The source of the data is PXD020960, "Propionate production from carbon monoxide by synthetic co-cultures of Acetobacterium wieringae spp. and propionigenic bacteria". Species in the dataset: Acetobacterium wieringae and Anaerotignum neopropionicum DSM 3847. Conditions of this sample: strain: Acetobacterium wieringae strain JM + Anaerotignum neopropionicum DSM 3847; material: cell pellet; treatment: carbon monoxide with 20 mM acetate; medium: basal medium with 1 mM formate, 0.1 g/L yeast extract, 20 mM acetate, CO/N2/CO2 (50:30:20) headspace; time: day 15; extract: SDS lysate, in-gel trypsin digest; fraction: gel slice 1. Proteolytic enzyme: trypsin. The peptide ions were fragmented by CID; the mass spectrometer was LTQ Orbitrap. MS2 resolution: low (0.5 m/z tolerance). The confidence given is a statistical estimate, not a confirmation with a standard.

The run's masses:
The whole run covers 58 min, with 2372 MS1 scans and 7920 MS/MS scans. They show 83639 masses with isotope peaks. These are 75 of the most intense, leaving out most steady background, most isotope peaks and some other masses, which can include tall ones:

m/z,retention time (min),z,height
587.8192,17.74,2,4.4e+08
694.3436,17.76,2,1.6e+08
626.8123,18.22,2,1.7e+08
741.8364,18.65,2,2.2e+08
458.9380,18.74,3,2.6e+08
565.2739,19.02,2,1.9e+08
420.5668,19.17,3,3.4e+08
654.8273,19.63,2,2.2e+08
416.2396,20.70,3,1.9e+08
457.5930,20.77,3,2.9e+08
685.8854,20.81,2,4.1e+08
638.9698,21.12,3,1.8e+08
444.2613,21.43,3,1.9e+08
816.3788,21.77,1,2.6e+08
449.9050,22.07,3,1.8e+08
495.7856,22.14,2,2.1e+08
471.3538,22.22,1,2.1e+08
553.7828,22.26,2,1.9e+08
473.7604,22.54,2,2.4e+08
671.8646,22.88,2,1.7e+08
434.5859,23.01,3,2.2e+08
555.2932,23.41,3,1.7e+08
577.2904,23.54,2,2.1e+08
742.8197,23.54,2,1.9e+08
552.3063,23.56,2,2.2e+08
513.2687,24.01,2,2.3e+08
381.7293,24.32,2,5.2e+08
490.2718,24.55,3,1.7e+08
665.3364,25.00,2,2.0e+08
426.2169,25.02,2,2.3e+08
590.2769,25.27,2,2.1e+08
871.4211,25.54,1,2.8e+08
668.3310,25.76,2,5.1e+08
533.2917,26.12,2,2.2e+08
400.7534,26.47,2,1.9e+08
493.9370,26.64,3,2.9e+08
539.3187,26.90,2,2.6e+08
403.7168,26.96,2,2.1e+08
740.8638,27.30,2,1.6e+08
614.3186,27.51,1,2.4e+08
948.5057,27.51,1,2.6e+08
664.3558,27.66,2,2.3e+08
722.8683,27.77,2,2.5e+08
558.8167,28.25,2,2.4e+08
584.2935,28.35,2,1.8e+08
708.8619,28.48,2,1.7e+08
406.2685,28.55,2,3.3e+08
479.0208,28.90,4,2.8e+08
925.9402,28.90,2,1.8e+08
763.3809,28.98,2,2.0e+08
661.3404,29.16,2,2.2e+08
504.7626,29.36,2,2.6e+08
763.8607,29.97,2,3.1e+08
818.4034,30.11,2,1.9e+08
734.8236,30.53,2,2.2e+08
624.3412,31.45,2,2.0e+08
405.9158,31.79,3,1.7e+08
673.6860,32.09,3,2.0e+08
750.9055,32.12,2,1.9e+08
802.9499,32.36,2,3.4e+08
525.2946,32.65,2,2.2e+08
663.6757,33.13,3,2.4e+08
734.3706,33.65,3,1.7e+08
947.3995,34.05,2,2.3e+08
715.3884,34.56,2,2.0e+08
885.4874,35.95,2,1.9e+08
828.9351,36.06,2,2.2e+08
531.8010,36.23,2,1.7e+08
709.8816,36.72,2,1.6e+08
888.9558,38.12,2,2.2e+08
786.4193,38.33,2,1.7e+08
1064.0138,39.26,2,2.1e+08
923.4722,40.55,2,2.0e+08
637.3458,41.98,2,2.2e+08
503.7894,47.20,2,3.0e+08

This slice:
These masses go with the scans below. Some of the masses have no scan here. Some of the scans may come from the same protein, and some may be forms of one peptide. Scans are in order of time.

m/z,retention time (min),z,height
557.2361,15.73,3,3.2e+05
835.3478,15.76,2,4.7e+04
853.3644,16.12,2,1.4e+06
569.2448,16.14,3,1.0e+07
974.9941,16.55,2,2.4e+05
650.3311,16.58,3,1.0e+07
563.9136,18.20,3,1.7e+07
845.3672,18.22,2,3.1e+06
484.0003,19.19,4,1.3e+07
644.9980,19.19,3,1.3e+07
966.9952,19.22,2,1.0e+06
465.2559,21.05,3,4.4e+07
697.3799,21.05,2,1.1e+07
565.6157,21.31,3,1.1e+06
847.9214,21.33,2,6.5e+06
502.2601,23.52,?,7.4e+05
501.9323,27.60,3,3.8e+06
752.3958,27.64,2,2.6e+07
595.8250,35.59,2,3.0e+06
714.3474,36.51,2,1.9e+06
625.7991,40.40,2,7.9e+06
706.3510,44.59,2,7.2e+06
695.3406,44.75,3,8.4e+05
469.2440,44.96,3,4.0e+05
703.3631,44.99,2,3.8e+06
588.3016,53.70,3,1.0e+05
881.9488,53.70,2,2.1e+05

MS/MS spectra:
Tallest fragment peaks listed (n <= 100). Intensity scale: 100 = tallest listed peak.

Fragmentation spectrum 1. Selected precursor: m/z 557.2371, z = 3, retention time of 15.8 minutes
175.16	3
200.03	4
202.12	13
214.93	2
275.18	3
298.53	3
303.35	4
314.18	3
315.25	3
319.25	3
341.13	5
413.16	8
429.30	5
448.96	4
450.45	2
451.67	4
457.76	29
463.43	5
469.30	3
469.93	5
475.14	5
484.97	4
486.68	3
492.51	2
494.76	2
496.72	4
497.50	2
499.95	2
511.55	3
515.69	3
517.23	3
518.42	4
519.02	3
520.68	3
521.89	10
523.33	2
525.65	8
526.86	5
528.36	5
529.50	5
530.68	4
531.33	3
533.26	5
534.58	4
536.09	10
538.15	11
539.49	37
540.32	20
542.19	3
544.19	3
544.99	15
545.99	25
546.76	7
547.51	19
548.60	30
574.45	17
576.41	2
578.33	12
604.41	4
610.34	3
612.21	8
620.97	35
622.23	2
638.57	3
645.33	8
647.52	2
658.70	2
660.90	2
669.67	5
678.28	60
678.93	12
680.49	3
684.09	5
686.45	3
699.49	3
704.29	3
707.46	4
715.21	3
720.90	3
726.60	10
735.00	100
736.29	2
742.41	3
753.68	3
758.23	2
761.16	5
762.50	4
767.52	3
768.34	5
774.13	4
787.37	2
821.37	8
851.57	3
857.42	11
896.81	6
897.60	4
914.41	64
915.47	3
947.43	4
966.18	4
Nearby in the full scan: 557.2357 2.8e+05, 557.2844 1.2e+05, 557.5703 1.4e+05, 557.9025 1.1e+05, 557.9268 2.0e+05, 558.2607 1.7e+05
Marked peaks: 578.33 = y5, 821.37 = y7, 620.97 = y10²⁺, 678.28 = y11²⁺, 735.00 = y12²⁺, 202.12 = b2, 315.25 = b3, 538.15 = b9-H2O²⁺ or b9-NH3²⁺
Assignment: SNLDMC(+57.02)KNEDC(+57.02)GVK (confidence 99%)

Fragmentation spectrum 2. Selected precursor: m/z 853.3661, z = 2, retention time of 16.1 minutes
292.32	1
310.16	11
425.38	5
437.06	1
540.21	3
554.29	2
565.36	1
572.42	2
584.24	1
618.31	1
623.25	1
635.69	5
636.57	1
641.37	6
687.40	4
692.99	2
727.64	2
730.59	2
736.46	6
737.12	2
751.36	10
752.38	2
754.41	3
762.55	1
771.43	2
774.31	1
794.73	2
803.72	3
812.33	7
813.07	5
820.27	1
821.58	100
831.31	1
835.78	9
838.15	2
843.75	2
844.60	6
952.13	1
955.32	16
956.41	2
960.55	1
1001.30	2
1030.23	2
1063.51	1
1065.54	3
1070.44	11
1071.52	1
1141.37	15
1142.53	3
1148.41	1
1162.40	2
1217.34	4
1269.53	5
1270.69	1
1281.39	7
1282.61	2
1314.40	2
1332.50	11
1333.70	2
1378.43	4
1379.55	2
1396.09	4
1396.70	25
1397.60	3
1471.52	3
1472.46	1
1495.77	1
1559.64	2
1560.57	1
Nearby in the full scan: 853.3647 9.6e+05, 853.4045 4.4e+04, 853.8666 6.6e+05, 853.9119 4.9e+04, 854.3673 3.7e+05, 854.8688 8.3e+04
Marked peaks: 310.16 = y2, 425.38 = y3, 540.21 = y4, 641.37 = y5, 754.41 = y6, 955.32 = y8, 1070.44 = y9, 1141.37 = y10, 1269.53 = y11, 1471.52 = y13, 751.36 = b7, 1065.54 = b10, 1281.39 = b12, 1396.70 = b13, 1378.43 = b13-H2O, 752.38 = b7 13C, 956.41 = y8 13C, 1071.52 = y9 13C, 1142.53 = y10 13C, 1270.69 = y11 13C, 1397.60 = b13 13C, 1472.46 = y13 13C
Assignment: SM(+15.99)SDKADSNLTDDYK (confidence 99%)

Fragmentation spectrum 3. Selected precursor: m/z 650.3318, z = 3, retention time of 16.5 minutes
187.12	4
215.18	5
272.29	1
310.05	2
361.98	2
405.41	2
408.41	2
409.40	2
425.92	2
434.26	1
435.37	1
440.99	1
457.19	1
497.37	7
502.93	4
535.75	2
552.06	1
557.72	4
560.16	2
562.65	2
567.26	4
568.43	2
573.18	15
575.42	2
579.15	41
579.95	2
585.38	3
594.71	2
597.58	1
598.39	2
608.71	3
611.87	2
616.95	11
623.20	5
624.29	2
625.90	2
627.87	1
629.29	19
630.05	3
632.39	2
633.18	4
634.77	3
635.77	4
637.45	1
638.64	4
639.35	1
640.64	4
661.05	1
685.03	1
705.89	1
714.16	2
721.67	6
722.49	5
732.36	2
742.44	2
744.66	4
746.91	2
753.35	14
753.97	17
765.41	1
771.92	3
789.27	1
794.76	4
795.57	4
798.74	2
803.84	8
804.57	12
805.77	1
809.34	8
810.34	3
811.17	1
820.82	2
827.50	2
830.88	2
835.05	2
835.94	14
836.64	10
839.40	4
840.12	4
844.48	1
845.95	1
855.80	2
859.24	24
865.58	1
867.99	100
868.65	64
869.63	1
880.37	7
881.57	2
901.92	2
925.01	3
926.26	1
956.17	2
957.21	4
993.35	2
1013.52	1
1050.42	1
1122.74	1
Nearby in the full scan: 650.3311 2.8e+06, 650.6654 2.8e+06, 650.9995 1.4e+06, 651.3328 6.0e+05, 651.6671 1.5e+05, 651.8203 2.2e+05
Marked peaks: 585.38 = y4, 809.34 = y6, 880.37 = y7, 753.35 = y13²⁺, 803.84 = y14²⁺, 839.40 = y15²⁺, 867.99 = y16²⁺, 579.15 = y16³⁺, 616.95 = y17³⁺, 215.18 = b2, 901.92 = b17²⁺, 567.26 = y4-H2O, 573.18 = y16-H2O³⁺, 187.12 = a2, 859.24 = y16-H2O²⁺ or y16-NH3²⁺, 568.43 = y4-H2O 13C, 810.34 = y6 13C, 881.57 = y7 13C
Assignment: TLGATPSKAEIASHQM(+15.99)YK (confidence 99%)

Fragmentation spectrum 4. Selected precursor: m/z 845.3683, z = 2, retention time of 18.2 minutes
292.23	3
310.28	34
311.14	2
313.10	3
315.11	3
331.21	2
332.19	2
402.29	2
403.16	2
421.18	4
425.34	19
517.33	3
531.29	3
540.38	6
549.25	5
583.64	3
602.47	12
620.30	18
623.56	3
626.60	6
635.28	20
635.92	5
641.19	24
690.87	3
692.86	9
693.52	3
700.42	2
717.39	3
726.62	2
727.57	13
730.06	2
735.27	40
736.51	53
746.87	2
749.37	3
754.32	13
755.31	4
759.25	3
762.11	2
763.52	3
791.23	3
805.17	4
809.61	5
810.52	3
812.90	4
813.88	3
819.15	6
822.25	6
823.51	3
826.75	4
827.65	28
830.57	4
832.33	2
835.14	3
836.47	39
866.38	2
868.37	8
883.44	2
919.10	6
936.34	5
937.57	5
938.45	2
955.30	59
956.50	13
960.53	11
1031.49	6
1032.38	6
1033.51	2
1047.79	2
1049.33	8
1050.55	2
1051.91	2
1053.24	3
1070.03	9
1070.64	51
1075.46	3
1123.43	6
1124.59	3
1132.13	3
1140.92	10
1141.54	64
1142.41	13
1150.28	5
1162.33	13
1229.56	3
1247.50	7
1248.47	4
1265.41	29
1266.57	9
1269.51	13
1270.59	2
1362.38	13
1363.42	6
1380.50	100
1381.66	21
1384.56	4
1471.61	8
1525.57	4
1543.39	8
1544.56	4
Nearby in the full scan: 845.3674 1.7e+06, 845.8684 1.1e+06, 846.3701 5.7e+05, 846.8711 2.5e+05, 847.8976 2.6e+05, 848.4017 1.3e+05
Relative to scan 2, the neutral mass is about 16.00 Da lighter. Recurring here: scan 2's y4, y5, y6, y8, y9, y10, y11 and y13. Moved by the same mass: scan 2's b7 to 735.27, b10 to 1049.33, b12 to 1265.41, b13 to 1380.50.
Marked peaks: 310.28 = y2, 425.34 = y3, 540.38 = y4, 641.19 = y5, 754.32 = y6, 868.37 = y7, 955.30 = y8, 1070.64 = y9, 1141.54 = y10, 1269.51 = y11, 635.28 = y11²⁺, 1384.56 = y12, 692.86 = y12²⁺, 1471.61 = y13, 736.51 = y13²⁺, 421.18 = b4, 549.25 = b5, 620.30 = b6, 735.27 = b7, 822.25 = b8, 936.34 = b9, 1049.33 = b10, 1265.41 = b12, 1380.50 = b13, 1543.39 = b14, 292.23 = y2-H2O, 1123.43 = y10-H2O, 727.57 = y13-H2O²⁺, 403.16 = b4-H2O, 531.29 = b5-H2O, 602.47 = b6-H2O, 717.39 = b7-H2O, 1031.49 = b10-H2O, 1247.50 = b12-H2O, 1362.38 = b13-H2O, 1525.57 = b14-H2O, 836.47 = parent-H2O²⁺, 755.31 = y6 13C, 956.50 = y8 13C, 1142.41 = y10 13C, 1266.57 = b12 13C, 1270.59 = y11 13C, 1381.66 = b13 13C, 1544.56 = b14 13C
Assignment: SMSDKADSNLTDDYK (confidence 99%)

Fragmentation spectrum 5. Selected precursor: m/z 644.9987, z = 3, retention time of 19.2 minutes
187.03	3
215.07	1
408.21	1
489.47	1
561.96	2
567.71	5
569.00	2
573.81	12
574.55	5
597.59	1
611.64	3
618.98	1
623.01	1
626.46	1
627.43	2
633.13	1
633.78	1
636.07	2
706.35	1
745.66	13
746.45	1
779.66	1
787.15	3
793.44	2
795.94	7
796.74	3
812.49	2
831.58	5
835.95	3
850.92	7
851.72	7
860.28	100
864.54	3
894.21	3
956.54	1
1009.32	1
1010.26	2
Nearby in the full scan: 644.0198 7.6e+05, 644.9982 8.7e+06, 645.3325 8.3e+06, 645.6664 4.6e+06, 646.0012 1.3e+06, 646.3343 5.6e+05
Compared with scan 3, the neutral mass is about 16.00 Da lighter. Shifted by that mass, divided by the ion's charge: that scan's b17²⁺ to 894.21, y6 to 793.44, y7 to 864.54, y13²⁺ to 745.66, y14²⁺ to 795.94.
Marked peaks: 793.44 = y6, 864.54 = y7, 745.66 = y13²⁺, 795.94 = y14²⁺, 831.58 = y15²⁺, 860.28 = y16²⁺, 573.81 = y16³⁺, 611.64 = y17³⁺, 956.54 = b10, 812.49 = b16²⁺, 894.21 = b17²⁺, 850.92 = y16-H2O²⁺, 187.03 = a2
Assignment: TLGATPSKAEIASHQMYK (confidence 99%)

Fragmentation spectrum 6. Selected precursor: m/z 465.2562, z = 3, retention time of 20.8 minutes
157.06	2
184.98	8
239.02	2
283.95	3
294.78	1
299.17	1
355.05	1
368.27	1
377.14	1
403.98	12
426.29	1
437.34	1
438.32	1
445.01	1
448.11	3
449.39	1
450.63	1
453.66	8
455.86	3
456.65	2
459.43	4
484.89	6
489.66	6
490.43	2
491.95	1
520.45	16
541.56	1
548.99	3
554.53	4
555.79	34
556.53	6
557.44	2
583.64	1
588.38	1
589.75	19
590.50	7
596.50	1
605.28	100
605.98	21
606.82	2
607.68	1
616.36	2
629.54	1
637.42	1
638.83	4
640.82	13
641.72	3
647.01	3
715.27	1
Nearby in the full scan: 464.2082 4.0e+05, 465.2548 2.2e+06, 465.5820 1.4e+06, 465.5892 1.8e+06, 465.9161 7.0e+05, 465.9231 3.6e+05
Marked peaks: 484.89 = y9²⁺, 520.45 = y10²⁺, 555.79 = y11²⁺, 605.28 = y12²⁺, 403.98 = y12³⁺, 640.82 = y13²⁺, 184.98 = b2, 455.86 = b10²⁺, 459.43 = parent-H2O³⁺
Assignment: LAVAAAQDLGATHR (confidence 99%)

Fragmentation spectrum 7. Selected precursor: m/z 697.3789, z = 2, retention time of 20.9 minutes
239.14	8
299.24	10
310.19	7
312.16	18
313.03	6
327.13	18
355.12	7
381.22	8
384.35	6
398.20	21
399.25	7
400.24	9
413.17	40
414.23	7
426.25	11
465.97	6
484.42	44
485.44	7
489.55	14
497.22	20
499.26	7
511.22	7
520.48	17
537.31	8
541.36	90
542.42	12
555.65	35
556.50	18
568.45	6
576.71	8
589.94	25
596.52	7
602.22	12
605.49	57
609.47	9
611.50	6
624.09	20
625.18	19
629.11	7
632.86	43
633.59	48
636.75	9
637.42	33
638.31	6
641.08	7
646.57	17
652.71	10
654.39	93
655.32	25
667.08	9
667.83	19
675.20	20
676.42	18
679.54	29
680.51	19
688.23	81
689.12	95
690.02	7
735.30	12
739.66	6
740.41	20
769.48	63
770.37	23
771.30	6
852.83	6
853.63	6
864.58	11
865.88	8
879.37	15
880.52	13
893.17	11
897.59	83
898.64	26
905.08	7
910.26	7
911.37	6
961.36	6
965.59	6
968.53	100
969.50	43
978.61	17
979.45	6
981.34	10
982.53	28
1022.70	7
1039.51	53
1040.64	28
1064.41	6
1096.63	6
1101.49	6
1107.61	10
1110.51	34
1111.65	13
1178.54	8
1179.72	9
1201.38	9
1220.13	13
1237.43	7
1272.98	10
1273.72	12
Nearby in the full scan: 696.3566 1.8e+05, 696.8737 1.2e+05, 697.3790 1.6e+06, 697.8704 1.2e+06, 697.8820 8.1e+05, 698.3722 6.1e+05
The same neutral mass as scan 6, in a different charge state and at about the same time. Shared peaks include that scan's y10²⁺, y11²⁺, y12²⁺ and y13²⁺.
Marked peaks: 312.16 = y2, 413.17 = y3, 484.42 = y4, 541.36 = y5, 654.39 = y6, 769.48 = y7, 897.59 = y8, 968.53 = y9, 1039.51 = y10, 520.48 = y10²⁺, 1110.51 = y11, 555.65 = y11²⁺, 605.49 = y12²⁺, 641.08 = y13²⁺, 355.12 = b4, 426.25 = b5, 497.22 = b6, 740.41 = b8, 853.63 = b9, 327.13 = a4, 398.20 = a5, 688.23 = parent-H2O²⁺, 414.23 = y3 13C, 485.44 = y4 13C, 542.42 = y5 13C, 655.32 = y6 13C, 770.37 = y7 13C, 898.64 = y8 13C, 969.50 = y9 13C, 1040.64 = y10 13C, 1111.65 = y11 13C
Assignment: LAVAAAQDLGATHR (confidence 99%)

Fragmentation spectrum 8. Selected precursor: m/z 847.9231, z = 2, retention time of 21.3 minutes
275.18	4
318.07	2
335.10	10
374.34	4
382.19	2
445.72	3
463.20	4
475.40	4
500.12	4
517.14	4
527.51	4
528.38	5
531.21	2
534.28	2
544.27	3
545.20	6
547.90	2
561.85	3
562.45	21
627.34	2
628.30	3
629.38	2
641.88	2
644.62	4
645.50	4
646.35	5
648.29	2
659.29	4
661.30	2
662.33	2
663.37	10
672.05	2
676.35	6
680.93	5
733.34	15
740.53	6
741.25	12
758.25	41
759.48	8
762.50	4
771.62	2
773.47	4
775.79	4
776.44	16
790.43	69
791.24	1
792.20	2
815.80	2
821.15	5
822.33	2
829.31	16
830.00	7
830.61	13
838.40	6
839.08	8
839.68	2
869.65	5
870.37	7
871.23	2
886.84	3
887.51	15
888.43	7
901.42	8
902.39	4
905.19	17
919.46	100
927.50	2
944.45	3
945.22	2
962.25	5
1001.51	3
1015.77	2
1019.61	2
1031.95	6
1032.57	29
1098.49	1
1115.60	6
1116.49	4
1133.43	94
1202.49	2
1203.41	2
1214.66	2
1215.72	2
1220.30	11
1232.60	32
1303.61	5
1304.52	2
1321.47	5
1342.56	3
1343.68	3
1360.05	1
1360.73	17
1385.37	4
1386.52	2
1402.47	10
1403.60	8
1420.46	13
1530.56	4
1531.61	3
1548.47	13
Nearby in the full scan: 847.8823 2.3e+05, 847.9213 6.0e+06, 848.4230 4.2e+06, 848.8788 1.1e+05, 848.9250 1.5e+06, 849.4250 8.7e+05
Marked peaks: 275.18 = y2, 374.34 = y3, 475.40 = y4, 676.35 = y6, 733.34 = y7, 790.43 = y8, 919.46 = y9, 1032.57 = y10, 1232.60 = y12, 1360.73 = y13, 680.93 = y13²⁺, 762.50 = y14²⁺, 335.10 = b3, 463.20 = b4, 663.37 = b6, 776.44 = b7, 905.19 = b8, 1220.30 = b12, 1321.47 = b13, 1420.46 = b14, 1548.47 = b15, 659.29 = y6-NH3, 901.42 = y9-H2O, 1214.66 = y12-H2O, 646.35 = b6-NH3, 758.25 = b7-H2O, 887.51 = b8-H2O, 944.45 = b9-H2O, 1001.51 = b10-H2O, 1202.49 = b12-H2O, 1203.41 = b12-NH3, 1303.61 = b13-H2O, 1402.47 = b14-H2O, 1530.56 = b15-H2O, 534.28 = a5, 562.45 = y5 or b5, 1133.43 = y11 or b11, 839.08 = parent-H2O²⁺, 791.24 = y8 13C
Assignment: NGYQVTIEGGNSTVQK (confidence 99%)

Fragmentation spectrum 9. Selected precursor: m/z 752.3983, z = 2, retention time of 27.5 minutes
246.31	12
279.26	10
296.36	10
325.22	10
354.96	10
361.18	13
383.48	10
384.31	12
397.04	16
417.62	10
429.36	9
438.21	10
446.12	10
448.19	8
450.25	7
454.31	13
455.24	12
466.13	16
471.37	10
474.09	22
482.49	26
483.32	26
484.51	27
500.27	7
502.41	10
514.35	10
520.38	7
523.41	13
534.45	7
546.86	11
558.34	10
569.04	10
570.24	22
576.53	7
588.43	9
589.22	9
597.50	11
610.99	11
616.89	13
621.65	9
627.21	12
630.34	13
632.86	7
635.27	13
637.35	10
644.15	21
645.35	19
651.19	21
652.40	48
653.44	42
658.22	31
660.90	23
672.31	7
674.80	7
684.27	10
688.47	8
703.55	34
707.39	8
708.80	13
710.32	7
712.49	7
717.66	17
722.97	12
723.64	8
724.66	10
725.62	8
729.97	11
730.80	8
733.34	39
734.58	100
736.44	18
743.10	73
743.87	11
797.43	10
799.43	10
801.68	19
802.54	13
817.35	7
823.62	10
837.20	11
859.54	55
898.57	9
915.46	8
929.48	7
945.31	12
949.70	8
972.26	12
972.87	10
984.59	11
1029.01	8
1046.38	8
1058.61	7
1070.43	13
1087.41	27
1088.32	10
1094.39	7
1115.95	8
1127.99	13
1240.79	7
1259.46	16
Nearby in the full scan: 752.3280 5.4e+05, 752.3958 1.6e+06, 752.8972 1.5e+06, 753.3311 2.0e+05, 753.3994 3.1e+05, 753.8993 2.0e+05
Marked peaks: 502.41 = y4, 589.22 = y5, 703.55 = y6, 859.54 = y8, 915.46 = b9, 514.35 = b5-H2O, 627.21 = b6-H2O, 898.57 = b9-NH3, 984.59 = b10-H2O, 743.10 = parent-H2O²⁺
Assignment: IMTADLGVNSNQLK (confidence 99%)

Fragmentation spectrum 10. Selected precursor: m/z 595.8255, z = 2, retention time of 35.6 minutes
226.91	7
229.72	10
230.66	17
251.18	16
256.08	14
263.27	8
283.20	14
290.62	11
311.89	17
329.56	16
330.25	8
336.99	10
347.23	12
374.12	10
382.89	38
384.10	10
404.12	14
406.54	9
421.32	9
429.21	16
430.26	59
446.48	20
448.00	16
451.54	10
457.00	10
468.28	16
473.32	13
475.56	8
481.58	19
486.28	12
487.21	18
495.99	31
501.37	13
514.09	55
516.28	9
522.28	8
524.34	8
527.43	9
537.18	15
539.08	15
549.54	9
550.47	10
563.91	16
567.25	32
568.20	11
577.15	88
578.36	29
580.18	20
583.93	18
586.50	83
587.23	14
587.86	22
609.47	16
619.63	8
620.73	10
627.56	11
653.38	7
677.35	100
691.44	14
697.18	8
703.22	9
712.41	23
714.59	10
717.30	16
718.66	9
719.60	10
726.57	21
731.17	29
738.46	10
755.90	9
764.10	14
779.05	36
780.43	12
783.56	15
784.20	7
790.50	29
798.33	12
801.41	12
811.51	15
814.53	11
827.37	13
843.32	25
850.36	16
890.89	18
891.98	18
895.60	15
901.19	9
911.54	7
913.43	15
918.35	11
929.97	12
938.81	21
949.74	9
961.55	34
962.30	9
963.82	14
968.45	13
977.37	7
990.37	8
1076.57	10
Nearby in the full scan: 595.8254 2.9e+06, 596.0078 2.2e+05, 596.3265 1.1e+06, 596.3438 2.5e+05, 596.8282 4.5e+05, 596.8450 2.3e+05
Marked peaks: 374.12 = y3, 473.32 = y4, 677.35 = y6, 790.50 = y7, 990.37 = y9, 495.99 = y9²⁺, 330.25 = b3, 514.09 = b5, 522.28 = y10-H2O²⁺, 913.43 = b9-H2O, 586.50 = parent-H2O²⁺
Assignment: EAEALGFVNLK (confidence 98%)

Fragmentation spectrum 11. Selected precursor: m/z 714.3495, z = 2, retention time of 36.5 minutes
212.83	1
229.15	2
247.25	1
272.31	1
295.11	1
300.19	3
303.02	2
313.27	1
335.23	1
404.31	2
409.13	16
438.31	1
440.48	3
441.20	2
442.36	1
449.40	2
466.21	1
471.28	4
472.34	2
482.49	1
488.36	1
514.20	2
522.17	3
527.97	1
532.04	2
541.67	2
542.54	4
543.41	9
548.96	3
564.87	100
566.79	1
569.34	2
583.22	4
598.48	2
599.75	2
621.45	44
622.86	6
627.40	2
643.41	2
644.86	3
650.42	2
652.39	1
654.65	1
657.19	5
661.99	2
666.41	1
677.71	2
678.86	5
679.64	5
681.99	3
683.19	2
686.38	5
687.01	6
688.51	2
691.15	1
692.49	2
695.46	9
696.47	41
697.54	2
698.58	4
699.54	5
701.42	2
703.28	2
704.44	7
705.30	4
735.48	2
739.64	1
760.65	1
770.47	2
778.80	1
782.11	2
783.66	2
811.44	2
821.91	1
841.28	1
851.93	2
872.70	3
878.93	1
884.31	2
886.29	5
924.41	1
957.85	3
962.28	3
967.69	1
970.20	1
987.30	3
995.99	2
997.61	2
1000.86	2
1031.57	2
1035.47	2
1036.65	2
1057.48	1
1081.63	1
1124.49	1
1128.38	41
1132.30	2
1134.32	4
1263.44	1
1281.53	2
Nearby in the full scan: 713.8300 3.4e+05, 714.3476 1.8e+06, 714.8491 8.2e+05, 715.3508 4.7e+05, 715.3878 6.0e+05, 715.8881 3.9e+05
Marked peaks: 441.20 = y3, 770.47 = y6, 1128.38 = y9, 564.87 = y9²⁺, 621.45 = y10²⁺, 300.19 = b3, 886.29 = b8, 987.30 = b9, 1134.32 = b10, 1281.53 = b11
Assignment: GEIPNM(+15.99)DITFFK (confidence 98%)

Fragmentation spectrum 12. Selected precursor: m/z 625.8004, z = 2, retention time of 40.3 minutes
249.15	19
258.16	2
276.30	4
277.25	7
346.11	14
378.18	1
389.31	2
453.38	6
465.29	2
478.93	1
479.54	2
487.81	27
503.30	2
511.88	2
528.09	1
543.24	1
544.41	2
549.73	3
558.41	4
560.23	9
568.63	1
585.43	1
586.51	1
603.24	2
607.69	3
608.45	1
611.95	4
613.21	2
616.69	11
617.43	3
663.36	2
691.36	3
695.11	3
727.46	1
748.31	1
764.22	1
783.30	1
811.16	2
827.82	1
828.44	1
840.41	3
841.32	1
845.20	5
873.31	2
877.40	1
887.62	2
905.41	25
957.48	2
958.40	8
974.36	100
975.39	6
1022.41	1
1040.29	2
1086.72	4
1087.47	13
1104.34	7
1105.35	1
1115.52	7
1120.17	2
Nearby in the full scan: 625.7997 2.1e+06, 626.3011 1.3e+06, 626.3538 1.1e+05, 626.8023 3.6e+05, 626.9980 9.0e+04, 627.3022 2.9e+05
Marked peaks: 974.36 = y8, 389.31 = b3, 487.81 = y8²⁺ or b8²⁺, 975.39 = y8 13C
Assignment: M(+15.99)KLHSEMTEK at M+1 (confidence 65%)

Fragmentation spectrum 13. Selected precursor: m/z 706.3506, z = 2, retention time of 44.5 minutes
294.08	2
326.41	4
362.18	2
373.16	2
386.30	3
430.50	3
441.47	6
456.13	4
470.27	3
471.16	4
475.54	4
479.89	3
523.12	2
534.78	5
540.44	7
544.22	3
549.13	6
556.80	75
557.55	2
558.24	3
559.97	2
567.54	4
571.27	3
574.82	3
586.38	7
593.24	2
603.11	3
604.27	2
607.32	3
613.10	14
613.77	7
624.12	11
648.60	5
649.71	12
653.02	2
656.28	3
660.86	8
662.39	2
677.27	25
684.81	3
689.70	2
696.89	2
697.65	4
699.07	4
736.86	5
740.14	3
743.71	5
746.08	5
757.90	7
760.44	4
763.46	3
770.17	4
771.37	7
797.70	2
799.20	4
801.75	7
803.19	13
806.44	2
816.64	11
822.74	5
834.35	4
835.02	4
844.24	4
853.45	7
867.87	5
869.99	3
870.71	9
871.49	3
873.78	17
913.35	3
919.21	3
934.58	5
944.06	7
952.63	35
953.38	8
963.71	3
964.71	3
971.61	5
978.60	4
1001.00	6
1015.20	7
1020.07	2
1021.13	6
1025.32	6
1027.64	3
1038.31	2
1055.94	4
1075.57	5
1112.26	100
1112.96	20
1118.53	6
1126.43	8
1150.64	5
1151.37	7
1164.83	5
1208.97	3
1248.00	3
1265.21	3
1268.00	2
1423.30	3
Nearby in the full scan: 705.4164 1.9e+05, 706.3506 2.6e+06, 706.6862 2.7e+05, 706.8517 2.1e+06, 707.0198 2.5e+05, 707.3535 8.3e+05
Against scan 11, this peptide measures about 16.00 Da lighter. Shifted by that mass, divided by the ion's charge: that scan's b8 to 870.71, b10 to 1118.53, y9 to 1112.26, y9²⁺ to 556.80, y10²⁺ to 613.10.
Marked peaks: 294.08 = y2, 1112.26 = y9, 556.80 = y9²⁺, 613.10 = y10²⁺, 870.71 = b8, 1118.53 = b10, 624.12 = b6-H2O, 853.45 = b8-NH3
Assignment: GEIPNMDITFFK (confidence 99%)

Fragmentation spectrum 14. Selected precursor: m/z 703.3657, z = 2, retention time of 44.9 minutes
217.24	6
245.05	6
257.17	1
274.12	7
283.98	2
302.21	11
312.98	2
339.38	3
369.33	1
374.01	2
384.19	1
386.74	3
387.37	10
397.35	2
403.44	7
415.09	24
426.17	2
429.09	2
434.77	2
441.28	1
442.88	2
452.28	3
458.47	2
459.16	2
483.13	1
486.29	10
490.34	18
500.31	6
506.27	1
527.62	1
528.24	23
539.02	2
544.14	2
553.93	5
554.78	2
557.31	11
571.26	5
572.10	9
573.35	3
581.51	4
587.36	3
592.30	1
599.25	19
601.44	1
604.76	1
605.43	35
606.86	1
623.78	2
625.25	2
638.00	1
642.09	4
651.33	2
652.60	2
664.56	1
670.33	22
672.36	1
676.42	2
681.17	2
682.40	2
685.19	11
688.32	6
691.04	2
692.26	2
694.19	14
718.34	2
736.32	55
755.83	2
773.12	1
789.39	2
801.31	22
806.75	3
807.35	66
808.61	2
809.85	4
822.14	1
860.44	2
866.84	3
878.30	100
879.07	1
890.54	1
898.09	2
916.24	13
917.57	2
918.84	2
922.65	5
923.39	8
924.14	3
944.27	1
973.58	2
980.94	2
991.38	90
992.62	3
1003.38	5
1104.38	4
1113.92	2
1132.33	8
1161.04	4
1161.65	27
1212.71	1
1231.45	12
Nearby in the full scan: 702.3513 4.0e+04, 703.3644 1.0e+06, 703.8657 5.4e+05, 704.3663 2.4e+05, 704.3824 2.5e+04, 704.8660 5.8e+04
Marked peaks: 490.34 = y4, 605.43 = y5, 736.32 = y6, 807.35 = y7, 878.30 = y8, 991.38 = y9, 1161.65 = y11, 245.05 = b2, 302.21 = b3, 415.09 = b4, 528.24 = b5, 599.25 = b6, 670.33 = b7, 801.31 = b8, 916.24 = b9, 1003.38 = b10, 1132.33 = b11, 1231.45 = b12, 718.34 = y6-H2O, 217.24 = a2, 387.37 = a4, 500.31 = a5, 571.26 = a6, 694.19 = parent-H2O²⁺
Assignment: MIGIIAAMDSEVR (confidence 99%)

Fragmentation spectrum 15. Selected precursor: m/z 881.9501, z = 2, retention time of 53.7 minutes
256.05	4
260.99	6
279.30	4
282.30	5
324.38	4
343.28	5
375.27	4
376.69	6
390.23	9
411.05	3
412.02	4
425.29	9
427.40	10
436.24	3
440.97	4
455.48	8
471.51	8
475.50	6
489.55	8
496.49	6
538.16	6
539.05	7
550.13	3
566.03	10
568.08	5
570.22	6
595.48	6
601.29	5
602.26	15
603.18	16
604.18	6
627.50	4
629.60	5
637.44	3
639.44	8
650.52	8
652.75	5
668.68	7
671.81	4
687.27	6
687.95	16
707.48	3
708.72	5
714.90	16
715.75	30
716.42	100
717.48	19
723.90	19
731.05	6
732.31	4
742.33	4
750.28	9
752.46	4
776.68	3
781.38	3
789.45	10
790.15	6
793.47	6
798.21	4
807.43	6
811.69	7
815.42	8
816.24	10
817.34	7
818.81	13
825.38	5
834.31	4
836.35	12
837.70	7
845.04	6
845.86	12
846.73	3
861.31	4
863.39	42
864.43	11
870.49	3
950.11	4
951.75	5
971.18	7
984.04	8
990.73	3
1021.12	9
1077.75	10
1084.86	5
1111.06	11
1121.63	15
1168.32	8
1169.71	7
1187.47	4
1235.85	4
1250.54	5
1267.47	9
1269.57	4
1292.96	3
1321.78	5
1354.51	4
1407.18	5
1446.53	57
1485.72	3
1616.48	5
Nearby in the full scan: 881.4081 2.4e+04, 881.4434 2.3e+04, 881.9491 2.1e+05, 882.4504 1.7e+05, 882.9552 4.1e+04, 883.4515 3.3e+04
Marked peaks: 425.29 = y3, 836.35 = y7, 1121.63 = y10, 1446.53 = y13, 723.90 = y13²⁺, 789.45 = y14²⁺, 798.21 = b8, 1168.32 = b11, 1267.47 = b12, 1485.72 = b14, 260.99 = y2-NH3, 714.90 = y13-H2O²⁺, 781.38 = b8-NH3
Assignment: NAMPVEGVEQLVAFMK (confidence 99%)

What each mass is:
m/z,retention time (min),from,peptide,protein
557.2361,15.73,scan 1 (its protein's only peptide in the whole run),SNLDMC(+57.02)KNEDC(+57.02)GVK,HAMP domain-containing protein (A0A5D0WW75) (rests on one peptide)
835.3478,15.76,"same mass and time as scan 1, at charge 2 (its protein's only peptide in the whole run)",SNLDMC(+57.02)KNEDC(+57.02)GVK,HAMP domain-containing protein (A0A5D0WW75) (rests on one peptide)
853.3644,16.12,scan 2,SM(+15.99)SDKADSNLTDDYK,adenosylhomocysteine nucleosidase (A0A5D0WLG1)
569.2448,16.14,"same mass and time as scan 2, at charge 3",SM(+15.99)SDKADSNLTDDYK,adenosylhomocysteine nucleosidase (A0A5D0WLG1)
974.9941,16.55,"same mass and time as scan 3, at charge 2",TLGATPSKAEIASHQM(+15.99)YK,Type II secretion system protein (A0A5D0WTF1)
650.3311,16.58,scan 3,TLGATPSKAEIASHQM(+15.99)YK,Type II secretion system protein (A0A5D0WTF1)
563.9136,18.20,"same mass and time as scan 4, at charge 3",SMSDKADSNLTDDYK,adenosylhomocysteine nucleosidase (A0A5D0WLG1)
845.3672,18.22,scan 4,SMSDKADSNLTDDYK,adenosylhomocysteine nucleosidase (A0A5D0WLG1)
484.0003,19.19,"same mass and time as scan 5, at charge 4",TLGATPSKAEIASHQMYK,Type II secretion system protein (A0A5D0WTF1)
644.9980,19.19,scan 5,TLGATPSKAEIASHQMYK,Type II secretion system protein (A0A5D0WTF1)
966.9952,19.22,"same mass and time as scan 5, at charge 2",TLGATPSKAEIASHQMYK,Type II secretion system protein (A0A5D0WTF1)
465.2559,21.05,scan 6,LAVAAAQDLGATHR,adenosylhomocysteine nucleosidase (A0A5D0WLG1)
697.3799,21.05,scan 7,LAVAAAQDLGATHR,adenosylhomocysteine nucleosidase (A0A5D0WLG1)
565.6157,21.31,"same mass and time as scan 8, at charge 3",NGYQVTIEGGNSTVQK,Type II secretion system protein (A0A5D0WTF1)
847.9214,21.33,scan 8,NGYQVTIEGGNSTVQK,Type II secretion system protein (A0A5D0WTF1)
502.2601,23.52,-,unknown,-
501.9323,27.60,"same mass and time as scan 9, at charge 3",IMTADLGVNSNQLK,adenosylhomocysteine nucleosidase (A0A5D0WLG1)
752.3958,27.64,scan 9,IMTADLGVNSNQLK,adenosylhomocysteine nucleosidase (A0A5D0WLG1)
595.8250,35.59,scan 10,EAEALGFVNLK,serC
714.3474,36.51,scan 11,GEIPNM(+15.99)DITFFK,adenosylhomocysteine nucleosidase (A0A5D0WLG1)
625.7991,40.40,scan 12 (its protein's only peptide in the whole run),M(+15.99)KLHSEMTEK at M+1 (uncertain),"HAMP domain-containing protein (A0A5D0WW75), if the peptide is right (rests on one peptide)"
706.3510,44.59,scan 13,GEIPNMDITFFK,adenosylhomocysteine nucleosidase (A0A5D0WLG1)
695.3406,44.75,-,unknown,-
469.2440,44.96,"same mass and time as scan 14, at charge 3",MIGIIAAMDSEVR,adenosylhomocysteine nucleosidase (A0A5D0WLG1)
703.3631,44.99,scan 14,MIGIIAAMDSEVR,adenosylhomocysteine nucleosidase (A0A5D0WLG1)
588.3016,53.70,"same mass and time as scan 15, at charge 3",NAMPVEGVEQLVAFMK,serC
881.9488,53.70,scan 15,NAMPVEGVEQLVAFMK,serC

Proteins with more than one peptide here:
- Scans 2, 4, 6, 7, 9, 11, 13 and 14: 5 peptides of adenosylhomocysteine nucleosidase (FXB42_12430, A0A5D0WLG1, Acetobacterium wieringae). These scans cover residues 1-13, 109-120, 128-141, 145-158 and 193-207 of its 231 residues.
- Scans 3, 5 and 8: 2 peptides of Type II secretion system protein (FXB42_03750, A0A5D0WTF1, Acetobacterium wieringae). These scans cover residues 96-113 and 170-185 of its 190 residues.
- Scans 10 and 15: 2 peptides of Phosphoserine aminotransferase (serC, A0A136WHW9, Anaerotignum neopropionicum). These scans cover residues 315-325 and 339-354 of its 361 residues.